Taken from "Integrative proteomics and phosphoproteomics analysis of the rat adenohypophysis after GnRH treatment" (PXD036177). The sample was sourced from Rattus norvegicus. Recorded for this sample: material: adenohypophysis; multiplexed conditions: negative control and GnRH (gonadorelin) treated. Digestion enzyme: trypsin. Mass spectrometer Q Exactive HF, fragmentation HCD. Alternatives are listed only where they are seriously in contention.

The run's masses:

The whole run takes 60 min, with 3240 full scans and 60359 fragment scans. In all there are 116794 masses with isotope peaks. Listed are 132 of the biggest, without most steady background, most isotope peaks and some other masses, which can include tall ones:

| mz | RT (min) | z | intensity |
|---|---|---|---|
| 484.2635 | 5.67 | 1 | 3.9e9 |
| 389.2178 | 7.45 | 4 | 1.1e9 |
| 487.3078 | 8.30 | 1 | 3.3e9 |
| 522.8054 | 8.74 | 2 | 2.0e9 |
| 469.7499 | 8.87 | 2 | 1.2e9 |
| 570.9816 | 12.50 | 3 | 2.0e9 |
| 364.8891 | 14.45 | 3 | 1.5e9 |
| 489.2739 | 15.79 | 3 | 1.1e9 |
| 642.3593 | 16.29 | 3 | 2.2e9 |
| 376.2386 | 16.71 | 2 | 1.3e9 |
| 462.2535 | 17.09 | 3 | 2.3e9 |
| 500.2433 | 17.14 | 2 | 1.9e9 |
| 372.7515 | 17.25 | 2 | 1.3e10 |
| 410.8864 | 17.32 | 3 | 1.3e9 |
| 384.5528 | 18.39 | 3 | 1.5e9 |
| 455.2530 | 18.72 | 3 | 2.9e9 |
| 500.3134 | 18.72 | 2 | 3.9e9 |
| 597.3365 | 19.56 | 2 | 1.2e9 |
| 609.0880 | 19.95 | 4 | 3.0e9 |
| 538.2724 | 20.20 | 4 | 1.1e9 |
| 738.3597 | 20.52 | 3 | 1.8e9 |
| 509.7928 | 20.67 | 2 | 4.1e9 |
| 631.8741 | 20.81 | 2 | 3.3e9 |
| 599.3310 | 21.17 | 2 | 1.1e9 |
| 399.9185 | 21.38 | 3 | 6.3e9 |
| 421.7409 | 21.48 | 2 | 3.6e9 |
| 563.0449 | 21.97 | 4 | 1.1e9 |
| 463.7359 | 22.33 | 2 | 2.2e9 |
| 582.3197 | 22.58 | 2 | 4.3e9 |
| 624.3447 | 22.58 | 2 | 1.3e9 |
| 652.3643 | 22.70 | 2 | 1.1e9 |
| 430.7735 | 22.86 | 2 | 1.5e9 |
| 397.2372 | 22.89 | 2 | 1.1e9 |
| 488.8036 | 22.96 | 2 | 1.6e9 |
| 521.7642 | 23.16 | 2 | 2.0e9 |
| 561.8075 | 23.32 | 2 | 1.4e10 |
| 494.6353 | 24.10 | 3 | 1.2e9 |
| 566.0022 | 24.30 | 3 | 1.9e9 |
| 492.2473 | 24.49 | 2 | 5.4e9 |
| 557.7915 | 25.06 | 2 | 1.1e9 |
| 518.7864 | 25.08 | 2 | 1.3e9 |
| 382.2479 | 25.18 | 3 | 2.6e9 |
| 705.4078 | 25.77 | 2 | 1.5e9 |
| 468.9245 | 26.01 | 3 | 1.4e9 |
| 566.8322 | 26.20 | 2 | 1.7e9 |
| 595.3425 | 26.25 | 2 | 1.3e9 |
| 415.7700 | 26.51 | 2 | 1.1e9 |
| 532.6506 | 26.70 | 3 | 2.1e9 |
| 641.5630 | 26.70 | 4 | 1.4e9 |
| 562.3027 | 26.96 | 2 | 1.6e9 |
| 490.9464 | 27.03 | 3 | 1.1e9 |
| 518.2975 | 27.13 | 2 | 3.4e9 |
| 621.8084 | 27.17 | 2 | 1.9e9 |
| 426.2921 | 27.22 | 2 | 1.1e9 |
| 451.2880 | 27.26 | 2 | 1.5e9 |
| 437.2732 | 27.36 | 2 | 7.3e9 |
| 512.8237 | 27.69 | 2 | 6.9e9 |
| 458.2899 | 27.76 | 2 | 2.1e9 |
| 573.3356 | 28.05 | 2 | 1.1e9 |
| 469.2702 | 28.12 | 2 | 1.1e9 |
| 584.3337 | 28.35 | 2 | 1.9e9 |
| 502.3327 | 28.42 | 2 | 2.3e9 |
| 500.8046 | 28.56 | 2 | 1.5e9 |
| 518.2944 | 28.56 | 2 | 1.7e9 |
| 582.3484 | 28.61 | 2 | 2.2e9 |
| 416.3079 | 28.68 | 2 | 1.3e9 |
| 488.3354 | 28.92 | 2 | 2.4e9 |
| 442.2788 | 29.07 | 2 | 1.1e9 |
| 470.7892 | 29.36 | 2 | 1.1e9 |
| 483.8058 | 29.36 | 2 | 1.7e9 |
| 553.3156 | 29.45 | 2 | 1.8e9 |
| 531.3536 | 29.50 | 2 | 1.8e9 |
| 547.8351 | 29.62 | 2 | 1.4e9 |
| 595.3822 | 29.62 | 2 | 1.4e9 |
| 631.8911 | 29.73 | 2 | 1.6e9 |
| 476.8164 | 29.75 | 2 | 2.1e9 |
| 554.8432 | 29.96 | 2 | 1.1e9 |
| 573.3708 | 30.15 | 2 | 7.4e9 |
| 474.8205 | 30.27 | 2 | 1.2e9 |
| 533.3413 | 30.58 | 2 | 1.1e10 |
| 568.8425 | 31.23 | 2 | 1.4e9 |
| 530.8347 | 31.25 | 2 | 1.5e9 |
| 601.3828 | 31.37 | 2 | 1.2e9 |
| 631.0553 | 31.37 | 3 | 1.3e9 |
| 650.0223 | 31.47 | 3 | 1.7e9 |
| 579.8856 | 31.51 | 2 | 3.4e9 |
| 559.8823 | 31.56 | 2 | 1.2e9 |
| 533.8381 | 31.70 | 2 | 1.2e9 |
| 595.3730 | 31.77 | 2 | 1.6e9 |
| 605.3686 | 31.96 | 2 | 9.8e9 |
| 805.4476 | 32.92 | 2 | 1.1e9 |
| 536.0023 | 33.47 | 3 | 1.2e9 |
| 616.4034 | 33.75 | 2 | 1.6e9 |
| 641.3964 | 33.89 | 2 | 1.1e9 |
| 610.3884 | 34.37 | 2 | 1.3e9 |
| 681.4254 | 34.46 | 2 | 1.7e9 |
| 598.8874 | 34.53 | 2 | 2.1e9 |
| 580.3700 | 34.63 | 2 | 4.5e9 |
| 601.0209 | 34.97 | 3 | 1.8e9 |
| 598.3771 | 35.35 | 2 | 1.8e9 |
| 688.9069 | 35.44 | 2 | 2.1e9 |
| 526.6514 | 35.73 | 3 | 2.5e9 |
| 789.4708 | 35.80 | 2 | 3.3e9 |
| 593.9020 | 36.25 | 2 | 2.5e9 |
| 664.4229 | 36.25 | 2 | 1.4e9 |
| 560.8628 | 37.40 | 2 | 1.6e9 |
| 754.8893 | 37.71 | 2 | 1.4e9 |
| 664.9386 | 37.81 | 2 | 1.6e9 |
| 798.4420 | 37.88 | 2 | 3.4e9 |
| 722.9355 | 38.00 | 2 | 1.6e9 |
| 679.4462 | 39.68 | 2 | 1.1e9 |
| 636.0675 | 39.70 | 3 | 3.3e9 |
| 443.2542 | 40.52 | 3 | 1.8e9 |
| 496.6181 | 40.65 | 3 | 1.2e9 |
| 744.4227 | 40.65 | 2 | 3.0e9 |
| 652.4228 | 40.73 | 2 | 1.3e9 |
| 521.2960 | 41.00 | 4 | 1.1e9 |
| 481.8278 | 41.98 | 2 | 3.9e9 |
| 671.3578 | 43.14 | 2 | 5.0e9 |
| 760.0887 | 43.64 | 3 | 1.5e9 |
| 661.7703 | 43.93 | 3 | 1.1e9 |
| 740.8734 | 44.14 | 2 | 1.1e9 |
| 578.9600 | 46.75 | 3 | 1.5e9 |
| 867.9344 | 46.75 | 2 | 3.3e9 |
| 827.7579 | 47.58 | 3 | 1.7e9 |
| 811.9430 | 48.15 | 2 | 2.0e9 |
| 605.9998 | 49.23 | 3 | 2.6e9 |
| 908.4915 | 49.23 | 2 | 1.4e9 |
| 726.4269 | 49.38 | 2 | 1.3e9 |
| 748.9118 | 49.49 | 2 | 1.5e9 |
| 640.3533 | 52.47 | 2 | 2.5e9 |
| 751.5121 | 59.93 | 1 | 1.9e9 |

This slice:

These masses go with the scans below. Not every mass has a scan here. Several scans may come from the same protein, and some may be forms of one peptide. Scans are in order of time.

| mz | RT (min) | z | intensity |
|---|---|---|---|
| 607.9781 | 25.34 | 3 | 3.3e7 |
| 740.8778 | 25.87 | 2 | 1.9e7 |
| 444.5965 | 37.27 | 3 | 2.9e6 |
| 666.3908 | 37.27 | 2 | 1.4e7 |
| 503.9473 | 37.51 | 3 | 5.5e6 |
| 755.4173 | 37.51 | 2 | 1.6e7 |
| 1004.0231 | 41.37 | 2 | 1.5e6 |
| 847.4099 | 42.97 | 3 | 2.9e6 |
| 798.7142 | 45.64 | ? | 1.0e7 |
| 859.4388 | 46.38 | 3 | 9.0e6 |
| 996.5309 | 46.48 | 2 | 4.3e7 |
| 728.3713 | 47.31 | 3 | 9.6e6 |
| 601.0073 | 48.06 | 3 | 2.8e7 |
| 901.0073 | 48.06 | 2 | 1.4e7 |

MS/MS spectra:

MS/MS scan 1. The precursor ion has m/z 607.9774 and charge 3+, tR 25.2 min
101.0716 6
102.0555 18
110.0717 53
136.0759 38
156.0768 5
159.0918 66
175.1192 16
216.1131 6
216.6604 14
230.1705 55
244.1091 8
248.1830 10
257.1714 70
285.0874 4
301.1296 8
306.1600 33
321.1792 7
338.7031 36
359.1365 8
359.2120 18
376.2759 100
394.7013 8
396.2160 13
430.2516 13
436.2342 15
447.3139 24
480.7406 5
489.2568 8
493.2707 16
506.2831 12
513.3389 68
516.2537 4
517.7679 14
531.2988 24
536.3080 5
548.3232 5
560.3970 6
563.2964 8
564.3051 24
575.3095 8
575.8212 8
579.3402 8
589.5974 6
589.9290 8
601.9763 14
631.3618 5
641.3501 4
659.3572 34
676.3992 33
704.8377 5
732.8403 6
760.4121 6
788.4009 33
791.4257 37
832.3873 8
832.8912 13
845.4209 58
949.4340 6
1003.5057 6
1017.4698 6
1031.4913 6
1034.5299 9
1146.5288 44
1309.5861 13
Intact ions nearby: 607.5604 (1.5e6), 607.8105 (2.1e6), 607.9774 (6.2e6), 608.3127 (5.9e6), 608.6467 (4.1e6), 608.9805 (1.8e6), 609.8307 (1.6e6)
Best match: [TMT6plex]-EATQEGWDYHK[TMT6plex], probability 0.99
Source protein: A-kinase anchor protein SPHKAP (Sphkap, P0C6C0)
Fragment matches: 376.2759 is y_1 | 513.3389 is y_2 | 257.1714 is y_2^2+ | 676.3992 is y_3 | 338.7031 is y_3^2+ | 791.4257 is y_4 | 396.2160 is y_4^2+ | 489.2568 is y_5^2+ | 1034.5299 is y_6 | 517.7679 is y_6^2+ | 359.2120 is b_1 | 430.2516 is b_2 | 531.2988 is b_3 | 659.3572 is b_4 | 788.4009 is b_5 | 845.4209 is b_6 | 1146.5288 is b_8 | 1309.5861 is b_9 | 480.7406 is y_5-17^2+ | 641.3501 is b_4-18 | 631.3618 is a_4 | 601.9763 is p-18^3+ | 216.1131 is internal GW-28 | 244.1091 is internal GW | 301.1296 is internal YH | 359.1365 is internal GWD | 101.0716 is imm(Q) | 102.0555 is imm(E) | 110.0717 is imm(H) | 136.0759 is imm(Y) | 159.0918 is imm(W) | 230.1705 is tag ion

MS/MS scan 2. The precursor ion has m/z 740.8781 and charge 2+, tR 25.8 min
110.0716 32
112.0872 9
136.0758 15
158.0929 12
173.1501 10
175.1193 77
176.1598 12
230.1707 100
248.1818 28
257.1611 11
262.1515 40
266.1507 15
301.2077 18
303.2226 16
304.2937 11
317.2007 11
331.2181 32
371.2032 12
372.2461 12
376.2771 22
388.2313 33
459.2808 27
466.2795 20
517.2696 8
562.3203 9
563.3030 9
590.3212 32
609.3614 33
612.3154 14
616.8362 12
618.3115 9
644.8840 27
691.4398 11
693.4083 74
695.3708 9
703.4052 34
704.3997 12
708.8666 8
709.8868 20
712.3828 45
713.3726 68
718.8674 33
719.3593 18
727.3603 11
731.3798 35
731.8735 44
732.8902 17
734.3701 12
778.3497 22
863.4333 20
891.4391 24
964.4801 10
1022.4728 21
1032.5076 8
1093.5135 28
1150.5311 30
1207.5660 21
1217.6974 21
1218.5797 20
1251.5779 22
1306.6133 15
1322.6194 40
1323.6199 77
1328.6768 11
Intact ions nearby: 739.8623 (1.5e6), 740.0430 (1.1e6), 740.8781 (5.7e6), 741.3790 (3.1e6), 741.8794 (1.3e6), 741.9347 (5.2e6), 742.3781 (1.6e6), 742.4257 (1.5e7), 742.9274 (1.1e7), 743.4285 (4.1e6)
Best match: [TMT6plex]-TQMLC[Carbamidomethyl]TENVR, probability 0.99
Source protein: A-kinase anchor protein SPHKAP (Sphkap, P0C6C0)
Fragment matches: 175.1193 is y_1 | 388.2313 is y_3 | 517.2696 is y_4 | 618.3115 is y_5 | 778.3497 is y_6 | 891.4391 is y_7 | 1022.4728 is y_8 | 1150.5311 is y_9 | 331.2181 is b_1 | 459.2808 is b_2 | 590.3212 is b_3 | 703.4052 is b_4 | 863.4333 is b_5 | 964.4801 is b_6 | 1093.5135 is b_7 | 1207.5660 is b_8 | 1306.6133 is b_9 | 158.0929 is y_1-17 | 257.1611 is y_2-17 | 371.2032 is y_3-17 | 303.2226 is a_1 | 562.3203 is a_3 | 731.8735 is p-18^2+ | 112.0872 is imm(R-17) | 230.1707 is tag ion

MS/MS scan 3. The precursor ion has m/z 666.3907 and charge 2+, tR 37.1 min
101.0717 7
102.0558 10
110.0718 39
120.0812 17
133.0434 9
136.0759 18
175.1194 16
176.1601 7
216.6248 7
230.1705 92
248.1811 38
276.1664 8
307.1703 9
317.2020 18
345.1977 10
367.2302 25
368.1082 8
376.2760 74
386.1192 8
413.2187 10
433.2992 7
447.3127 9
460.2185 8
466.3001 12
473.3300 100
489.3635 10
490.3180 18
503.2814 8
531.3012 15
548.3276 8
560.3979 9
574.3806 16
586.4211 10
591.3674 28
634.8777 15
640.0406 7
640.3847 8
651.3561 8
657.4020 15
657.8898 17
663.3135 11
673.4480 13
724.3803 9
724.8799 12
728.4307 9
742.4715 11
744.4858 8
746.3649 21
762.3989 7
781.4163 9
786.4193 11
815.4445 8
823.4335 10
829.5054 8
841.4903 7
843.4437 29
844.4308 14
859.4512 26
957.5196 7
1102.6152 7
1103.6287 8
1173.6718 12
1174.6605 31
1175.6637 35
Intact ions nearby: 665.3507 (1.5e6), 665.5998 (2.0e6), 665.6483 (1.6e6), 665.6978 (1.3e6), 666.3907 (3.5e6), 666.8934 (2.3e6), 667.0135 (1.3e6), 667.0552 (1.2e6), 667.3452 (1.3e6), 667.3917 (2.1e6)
Best match: [TMT6plex]-SWNELPK[TMT6plex], probability 0.95
Source protein: A-kinase anchor protein SPHKAP (Sphkap, P0C6C0)
Fragment matches: 376.2760 is y_1 | 473.3300 is y_2 | 586.4211 is y_3 | 829.5054 is y_5 | 317.2020 is b_1 | 503.2814 is b_2 | 746.3649 is b_4 | 859.4512 is b_5 | 102.0558 is imm(E) | 230.1705 is tag ion

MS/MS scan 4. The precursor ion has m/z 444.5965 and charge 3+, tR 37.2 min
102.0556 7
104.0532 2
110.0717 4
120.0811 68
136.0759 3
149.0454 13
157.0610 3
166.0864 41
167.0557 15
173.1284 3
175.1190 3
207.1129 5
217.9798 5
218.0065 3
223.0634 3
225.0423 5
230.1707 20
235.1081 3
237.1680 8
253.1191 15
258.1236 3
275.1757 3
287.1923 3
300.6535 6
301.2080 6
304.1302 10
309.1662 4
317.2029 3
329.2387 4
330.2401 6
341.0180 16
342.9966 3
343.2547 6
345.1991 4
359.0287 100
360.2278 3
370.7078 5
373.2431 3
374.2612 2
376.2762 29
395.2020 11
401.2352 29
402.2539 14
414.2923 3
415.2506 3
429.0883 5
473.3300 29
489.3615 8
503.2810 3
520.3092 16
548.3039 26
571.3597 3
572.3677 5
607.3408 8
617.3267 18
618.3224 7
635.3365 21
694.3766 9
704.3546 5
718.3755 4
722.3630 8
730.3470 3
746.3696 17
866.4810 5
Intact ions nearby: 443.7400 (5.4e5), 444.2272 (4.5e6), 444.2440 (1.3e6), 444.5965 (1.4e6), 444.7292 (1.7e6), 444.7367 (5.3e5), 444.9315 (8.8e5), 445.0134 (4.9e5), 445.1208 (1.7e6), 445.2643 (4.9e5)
The same neutral mass as scan 3, at another charge and at about the same time. Recurring here: scan 3's b_1, b_2, b_4, y_1 and y_2.
Best match: [TMT6plex]-SWNELPK[TMT6plex], probability 0.99
Source protein: A-kinase anchor protein SPHKAP (Sphkap, P0C6C0)
Fragment matches: 376.2762 is y_1 | 473.3300 is y_2 | 237.1680 is y_2^2+ | 415.2506 is y_5^2+ | 317.2029 is b_1 | 503.2810 is b_2 | 617.3267 is b_3 | 746.3696 is b_4 | 718.3755 is a_4 | 102.0556 is imm(E) | 230.1707 is tag ion

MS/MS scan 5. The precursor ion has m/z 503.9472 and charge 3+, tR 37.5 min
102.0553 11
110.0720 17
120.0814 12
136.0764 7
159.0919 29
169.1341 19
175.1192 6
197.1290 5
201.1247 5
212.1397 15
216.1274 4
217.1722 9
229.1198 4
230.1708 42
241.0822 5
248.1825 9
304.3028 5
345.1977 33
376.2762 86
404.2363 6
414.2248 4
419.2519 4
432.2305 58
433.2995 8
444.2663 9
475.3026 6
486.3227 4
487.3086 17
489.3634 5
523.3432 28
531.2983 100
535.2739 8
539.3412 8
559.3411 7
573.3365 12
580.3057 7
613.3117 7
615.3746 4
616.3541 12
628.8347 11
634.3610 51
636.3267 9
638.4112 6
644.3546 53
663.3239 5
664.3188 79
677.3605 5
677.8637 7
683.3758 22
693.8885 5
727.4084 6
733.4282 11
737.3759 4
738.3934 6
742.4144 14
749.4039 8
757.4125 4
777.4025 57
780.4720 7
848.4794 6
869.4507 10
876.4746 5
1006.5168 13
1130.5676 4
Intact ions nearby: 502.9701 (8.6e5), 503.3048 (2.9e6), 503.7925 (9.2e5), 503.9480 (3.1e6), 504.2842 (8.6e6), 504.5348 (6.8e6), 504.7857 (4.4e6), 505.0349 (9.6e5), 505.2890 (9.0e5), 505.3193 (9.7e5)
Best match: [TMT6plex]-SMSELVEEK[TMT6plex], probability 0.98
Source protein: a variant or close relative of A-kinase anchor protein SPHKAP (Sphkap, P0C6C0)
Fragment matches: 376.2762 is y_1 | 634.3610 is y_3 | 733.4282 is y_4 | 535.2739 is b_3 | 664.3188 is b_4 | 777.4025 is b_5 | 876.4746 is b_6 | 487.3086 is y_2-18 | 616.3541 is y_3-18 | 636.3267 is a_4 | 749.4039 is a_5 | 848.4794 is a_6 | 102.0553 is imm(E) | 230.1708 is tag ion

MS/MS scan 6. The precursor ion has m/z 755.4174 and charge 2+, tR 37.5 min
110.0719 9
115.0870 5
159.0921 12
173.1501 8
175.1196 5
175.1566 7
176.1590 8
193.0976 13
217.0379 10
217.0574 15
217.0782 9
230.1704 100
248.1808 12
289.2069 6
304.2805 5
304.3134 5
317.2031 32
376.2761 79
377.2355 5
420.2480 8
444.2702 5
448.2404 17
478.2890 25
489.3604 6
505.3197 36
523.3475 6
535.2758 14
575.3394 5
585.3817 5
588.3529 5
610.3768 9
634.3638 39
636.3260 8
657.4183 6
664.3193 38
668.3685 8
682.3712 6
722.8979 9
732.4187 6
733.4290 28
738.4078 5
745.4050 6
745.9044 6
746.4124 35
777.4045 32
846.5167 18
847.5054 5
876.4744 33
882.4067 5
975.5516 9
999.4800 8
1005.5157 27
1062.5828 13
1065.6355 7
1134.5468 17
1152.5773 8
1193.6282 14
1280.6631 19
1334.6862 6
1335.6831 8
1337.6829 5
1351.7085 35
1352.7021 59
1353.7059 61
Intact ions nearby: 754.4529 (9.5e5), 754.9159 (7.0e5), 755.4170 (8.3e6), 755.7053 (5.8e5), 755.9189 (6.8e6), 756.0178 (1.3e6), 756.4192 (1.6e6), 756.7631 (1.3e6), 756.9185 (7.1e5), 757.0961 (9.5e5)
Same neutral mass as scan 5, in a different charge state and at about the same time. The peaks in common include that scan's b_3, b_4, b_5, b_6, y_1, y_3 and y_4.
Best match: [TMT6plex]-SMSELVEEK[TMT6plex], probability 0.99
Source protein: a variant or close relative of A-kinase anchor protein SPHKAP (Sphkap, P0C6C0)
Fragment matches: 376.2761 is y_1 | 505.3197 is y_2 | 634.3638 is y_3 | 733.4290 is y_4 | 846.5167 is y_5 | 975.5516 is y_6 | 1062.5828 is y_7 | 1193.6282 is y_8 | 317.2031 is b_1 | 448.2404 is b_2 | 535.2758 is b_3 | 664.3193 is b_4 | 777.4045 is b_5 | 876.4744 is b_6 | 1005.5157 is b_7 | 1134.5468 is b_8 | 289.2069 is a_1 | 420.2480 is a_2 | 636.3260 is a_4 | 746.4124 is p-18^2+ | 230.1704 is tag ion

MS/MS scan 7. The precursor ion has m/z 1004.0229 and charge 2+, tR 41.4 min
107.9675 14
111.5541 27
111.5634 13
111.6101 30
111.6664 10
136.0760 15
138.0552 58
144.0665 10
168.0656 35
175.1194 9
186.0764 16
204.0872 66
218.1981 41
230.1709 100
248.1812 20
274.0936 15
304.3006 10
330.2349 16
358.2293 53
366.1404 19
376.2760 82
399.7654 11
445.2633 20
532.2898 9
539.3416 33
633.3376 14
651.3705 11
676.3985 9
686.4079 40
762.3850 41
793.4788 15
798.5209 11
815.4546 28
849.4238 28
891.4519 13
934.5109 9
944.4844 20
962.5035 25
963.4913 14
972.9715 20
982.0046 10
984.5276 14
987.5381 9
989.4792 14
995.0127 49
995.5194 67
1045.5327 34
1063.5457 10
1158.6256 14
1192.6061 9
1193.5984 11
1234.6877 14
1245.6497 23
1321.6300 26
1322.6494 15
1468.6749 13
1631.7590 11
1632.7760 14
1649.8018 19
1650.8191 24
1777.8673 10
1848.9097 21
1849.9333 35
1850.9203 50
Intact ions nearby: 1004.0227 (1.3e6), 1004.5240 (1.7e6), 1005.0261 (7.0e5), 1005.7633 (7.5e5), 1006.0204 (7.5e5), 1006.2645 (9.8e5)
Best match: [TMT6plex]-QSSTESITEEFYK[TMT6plex], probability 0.99
Source protein: A-kinase anchor protein SPHKAP (Sphkap, P0C6C0)
Fragment matches: 376.2760 is y_1 | 539.3416 is y_2 | 686.4079 is y_3 | 815.4546 is y_4 | 944.4844 is y_5 | 1045.5327 is y_6 | 1158.6256 is y_7 | 1245.6497 is y_8 | 1649.8018 is y_12 | 358.2293 is b_1 | 445.2633 is b_2 | 532.2898 is b_3 | 633.3376 is b_4 | 762.3850 is b_5 | 849.4238 is b_6 | 962.5035 is b_7 | 1063.5457 is b_8 | 1192.6061 is b_9 | 1321.6300 is b_10 | 1468.6749 is b_11 | 1631.7590 is b_12 | 1632.7760 is y_12-17 | 330.2349 is a_1 | 934.5109 is a_7 | 995.0127 is p-18^2+ | 995.5194 is p-17^2+ | 136.0760 is imm(Y) | 230.1709 is tag ion | 1650.8191 is y_12 13C

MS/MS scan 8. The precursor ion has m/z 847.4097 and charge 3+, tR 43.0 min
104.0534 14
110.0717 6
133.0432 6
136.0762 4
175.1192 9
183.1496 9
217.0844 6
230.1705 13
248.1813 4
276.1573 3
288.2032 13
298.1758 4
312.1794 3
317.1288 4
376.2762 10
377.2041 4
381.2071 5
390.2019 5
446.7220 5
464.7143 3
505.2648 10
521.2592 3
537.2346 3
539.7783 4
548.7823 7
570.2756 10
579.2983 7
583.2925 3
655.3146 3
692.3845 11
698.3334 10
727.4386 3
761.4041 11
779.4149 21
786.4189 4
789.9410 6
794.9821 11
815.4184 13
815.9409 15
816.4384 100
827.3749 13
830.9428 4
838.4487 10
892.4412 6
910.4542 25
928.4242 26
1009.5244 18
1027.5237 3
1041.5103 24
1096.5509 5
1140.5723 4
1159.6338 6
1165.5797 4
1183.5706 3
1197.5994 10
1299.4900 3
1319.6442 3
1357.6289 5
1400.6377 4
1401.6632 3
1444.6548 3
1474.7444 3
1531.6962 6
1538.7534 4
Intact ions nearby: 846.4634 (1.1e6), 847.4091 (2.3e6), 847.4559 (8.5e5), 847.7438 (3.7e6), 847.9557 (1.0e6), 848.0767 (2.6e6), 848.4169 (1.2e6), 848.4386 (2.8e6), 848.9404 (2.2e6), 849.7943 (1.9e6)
Best match: [TMT6plex]-DAYLSMVSSC[Carbamidomethyl]GVLTEQGSNHR, probability 0.99
Source protein: A-kinase anchor protein SPHKAP (Sphkap, P0C6C0)
Fragment matches: 175.1192 is y_1 | 312.1794 is y_2 | 570.2756 is y_5 | 698.3334 is y_6 | 827.3749 is y_7 | 928.4242 is y_8 | 464.7143 is y_8^2+ | 1041.5103 is y_9 | 521.2592 is y_9^2+ | 1140.5723 is y_10 | 1197.5994 is y_11 | 1357.6289 is y_12 | 1444.6548 is y_13 | 1531.6962 is y_14 | 579.2983 is b_3 | 692.3845 is b_4 | 779.4149 is b_5 | 910.4542 is b_6 | 1009.5244 is b_7 | 1096.5509 is b_8 | 1400.6377 is b_11 | 761.4041 is b_5-18 | 892.4412 is b_6-18 | 1165.5797 is b_9-18 | 317.1288 is internal C[Carbamidomethyl]GV | 104.0534 is imm(M) | 110.0717 is imm(H) | 133.0432 is imm(C(cam)) | 136.0762 is imm(Y) | 230.1705 is tag ion

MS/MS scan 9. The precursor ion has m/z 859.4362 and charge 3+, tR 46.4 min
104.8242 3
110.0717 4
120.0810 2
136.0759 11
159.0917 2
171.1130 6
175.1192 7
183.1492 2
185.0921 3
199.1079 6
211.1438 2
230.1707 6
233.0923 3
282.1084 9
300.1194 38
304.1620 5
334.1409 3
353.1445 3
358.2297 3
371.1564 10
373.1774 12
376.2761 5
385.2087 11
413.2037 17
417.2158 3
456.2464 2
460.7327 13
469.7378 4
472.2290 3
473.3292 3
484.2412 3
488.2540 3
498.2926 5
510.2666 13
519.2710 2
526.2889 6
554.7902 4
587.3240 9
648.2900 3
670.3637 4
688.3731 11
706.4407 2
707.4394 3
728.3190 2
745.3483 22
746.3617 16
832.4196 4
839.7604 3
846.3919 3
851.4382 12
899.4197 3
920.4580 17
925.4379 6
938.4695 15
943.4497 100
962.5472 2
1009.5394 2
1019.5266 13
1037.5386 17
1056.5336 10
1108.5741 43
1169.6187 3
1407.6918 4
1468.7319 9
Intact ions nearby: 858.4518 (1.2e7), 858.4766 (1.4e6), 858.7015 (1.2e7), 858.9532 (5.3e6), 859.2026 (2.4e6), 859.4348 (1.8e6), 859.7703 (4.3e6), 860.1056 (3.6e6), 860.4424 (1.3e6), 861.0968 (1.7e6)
Best match: [TMT6plex]-EEVTYSVAPSDLLPTPGASEER, probability 0.99
Source protein: A-kinase anchor protein SPHKAP (Sphkap, P0C6C0)
Fragment matches: 175.1192 is y_1 | 304.1620 is y_2 | 648.2900 is y_6 | 745.3483 is y_7 | 373.1774 is y_7^2+ | 846.3919 is y_8 | 943.4497 is y_9 | 472.2290 is y_9^2+ | 1056.5336 is y_10 | 1169.6187 is y_11 | 1468.7319 is y_14 | 488.2540 is b_2 | 587.3240 is b_3 | 688.3731 is b_4 | 851.4382 is b_5 | 938.4695 is b_6 | 1037.5386 is b_7 | 1108.5741 is b_8 | 1407.6918 is b_11 | 728.3190 is y_7-17 | 925.4379 is y_9-18 | 670.3637 is b_4-18 | 920.4580 is b_6-18 | 1019.5266 is b_7-18 | 1009.5394 is a_7 | 171.1130 is internal VA | 183.1492 is internal LP-28 | 185.0921 is internal PS | 199.1079 is internal PT | 211.1438 is internal LP | 282.1084 is internal PSD-18 | 300.1194 is internal PSD | 371.1564 is internal APSD | 413.2037 is internal PSDL | 526.2889 is internal PSDLL | 136.0759 is imm(Y) | 230.1707 is tag ion

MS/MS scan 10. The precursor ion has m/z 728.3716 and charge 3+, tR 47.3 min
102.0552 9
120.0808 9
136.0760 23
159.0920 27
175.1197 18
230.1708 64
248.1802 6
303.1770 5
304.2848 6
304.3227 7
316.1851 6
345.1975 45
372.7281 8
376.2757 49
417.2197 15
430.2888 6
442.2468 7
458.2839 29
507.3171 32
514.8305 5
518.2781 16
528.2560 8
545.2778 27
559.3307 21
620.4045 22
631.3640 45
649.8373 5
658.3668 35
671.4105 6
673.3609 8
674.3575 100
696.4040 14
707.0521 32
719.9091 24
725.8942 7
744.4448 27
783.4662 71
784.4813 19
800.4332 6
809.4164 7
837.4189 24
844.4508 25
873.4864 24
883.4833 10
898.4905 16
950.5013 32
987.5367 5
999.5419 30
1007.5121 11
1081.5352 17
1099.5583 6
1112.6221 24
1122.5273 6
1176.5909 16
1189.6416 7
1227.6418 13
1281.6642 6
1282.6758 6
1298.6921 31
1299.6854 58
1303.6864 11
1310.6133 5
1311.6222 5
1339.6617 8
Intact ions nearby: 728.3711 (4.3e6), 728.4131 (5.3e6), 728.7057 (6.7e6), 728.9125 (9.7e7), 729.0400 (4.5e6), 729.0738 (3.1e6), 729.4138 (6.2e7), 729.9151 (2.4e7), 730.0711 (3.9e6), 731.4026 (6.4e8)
Best match: [TMT6plex]-SNSLLESTDYWLQNQR, probability 0.99
Source protein: A-kinase anchor protein SPHKAP (Sphkap, P0C6C0)
Fragment matches: 175.1197 is y_1 | 303.1770 is y_2 | 417.2197 is y_3 | 545.2778 is y_4 | 658.3668 is y_5 | 844.4508 is y_6 | 1007.5121 is y_7 | 1122.5273 is y_8 | 1310.6133 is y_10 | 518.2781 is b_3 | 631.3640 is b_4 | 744.4448 is b_5 | 873.4864 is b_6 | 1176.5909 is b_9 | 1339.6617 is b_10 | 528.2560 is y_4-17 | 102.0552 is imm(E) | 136.0760 is imm(Y) | 159.0920 is imm(W) | 230.1708 is tag ion | 1311.6222 is y_10 13C

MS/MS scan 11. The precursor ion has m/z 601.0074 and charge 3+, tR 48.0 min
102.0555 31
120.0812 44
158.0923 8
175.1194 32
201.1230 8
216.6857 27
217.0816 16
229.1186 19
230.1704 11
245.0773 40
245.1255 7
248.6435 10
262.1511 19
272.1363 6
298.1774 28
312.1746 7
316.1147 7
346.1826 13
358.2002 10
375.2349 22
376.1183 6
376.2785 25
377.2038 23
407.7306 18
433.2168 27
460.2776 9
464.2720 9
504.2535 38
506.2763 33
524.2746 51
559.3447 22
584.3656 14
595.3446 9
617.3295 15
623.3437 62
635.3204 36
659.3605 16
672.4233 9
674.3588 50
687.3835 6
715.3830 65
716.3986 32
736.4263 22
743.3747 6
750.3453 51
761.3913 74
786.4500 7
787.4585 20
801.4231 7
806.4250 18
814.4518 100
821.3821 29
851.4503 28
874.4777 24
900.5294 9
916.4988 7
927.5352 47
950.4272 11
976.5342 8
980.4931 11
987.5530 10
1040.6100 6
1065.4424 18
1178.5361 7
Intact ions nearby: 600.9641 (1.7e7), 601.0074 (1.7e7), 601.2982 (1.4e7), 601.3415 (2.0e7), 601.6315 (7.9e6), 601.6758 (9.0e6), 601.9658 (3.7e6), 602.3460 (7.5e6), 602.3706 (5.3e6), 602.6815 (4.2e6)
Best match: [TMT6plex]-ENEIVLLSGLASGNR, probability 0.99
Source protein: A-kinase anchor protein SPHKAP (Sphkap, P0C6C0)
Fragment matches: 175.1194 is y_1 | 346.1826 is y_3 | 433.2168 is y_4 | 504.2535 is y_5 | 674.3588 is y_7 | 761.3913 is y_8 | 874.4777 is y_9 | 987.5530 is y_10 | 715.3830 is b_4 | 814.4518 is b_5 | 927.5352 is b_6 | 1040.6100 is b_7 | 158.0923 is y_1-17 | 272.1363 is y_2-17 | 743.3747 is y_8-18 | 687.3835 is a_4 | 102.0555 is imm(E) | 230.1704 is tag ion

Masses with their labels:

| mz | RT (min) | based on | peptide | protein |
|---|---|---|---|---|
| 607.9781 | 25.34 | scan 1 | [TMT6plex]-EATQEGWDYHK[TMT6plex] | Sphkap |
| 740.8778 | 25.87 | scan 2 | [TMT6plex]-TQMLC[Carbamidomethyl]TENVR | Sphkap |
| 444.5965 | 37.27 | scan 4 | [TMT6plex]-SWNELPK[TMT6plex] | Sphkap |
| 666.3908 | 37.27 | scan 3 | [TMT6plex]-SWNELPK[TMT6plex] | Sphkap |
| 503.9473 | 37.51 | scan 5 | [TMT6plex]-SMSELVEEK[TMT6plex] | a variant or close relative of Sphkap |
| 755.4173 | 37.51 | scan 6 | [TMT6plex]-SMSELVEEK[TMT6plex] | a variant or close relative of Sphkap |
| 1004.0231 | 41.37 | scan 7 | [TMT6plex]-QSSTESITEEFYK[TMT6plex] | Sphkap |
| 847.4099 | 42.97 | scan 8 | [TMT6plex]-DAYLSMVSSC[Carbamidomethyl]GVLTEQGSNHR | Sphkap |
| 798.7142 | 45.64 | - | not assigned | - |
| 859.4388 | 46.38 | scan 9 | [TMT6plex]-EEVTYSVAPSDLLPTPGASEER | Sphkap |
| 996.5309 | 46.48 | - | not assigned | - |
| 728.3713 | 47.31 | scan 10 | [TMT6plex]-SNSLLESTDYWLQNQR | Sphkap |
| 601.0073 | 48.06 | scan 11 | [TMT6plex]-ENEIVLLSGLASGNR | Sphkap |
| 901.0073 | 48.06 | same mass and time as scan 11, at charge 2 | [TMT6plex]-ENEIVLLSGLASGNR | Sphkap |

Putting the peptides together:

- Scans 1, 2, 3, 4, 5, 6, 7, 8, 9, 10 and 11: 9 peptides of A-kinase anchor protein SPHKAP (Sphkap, P0C6C0) or of its close relatives.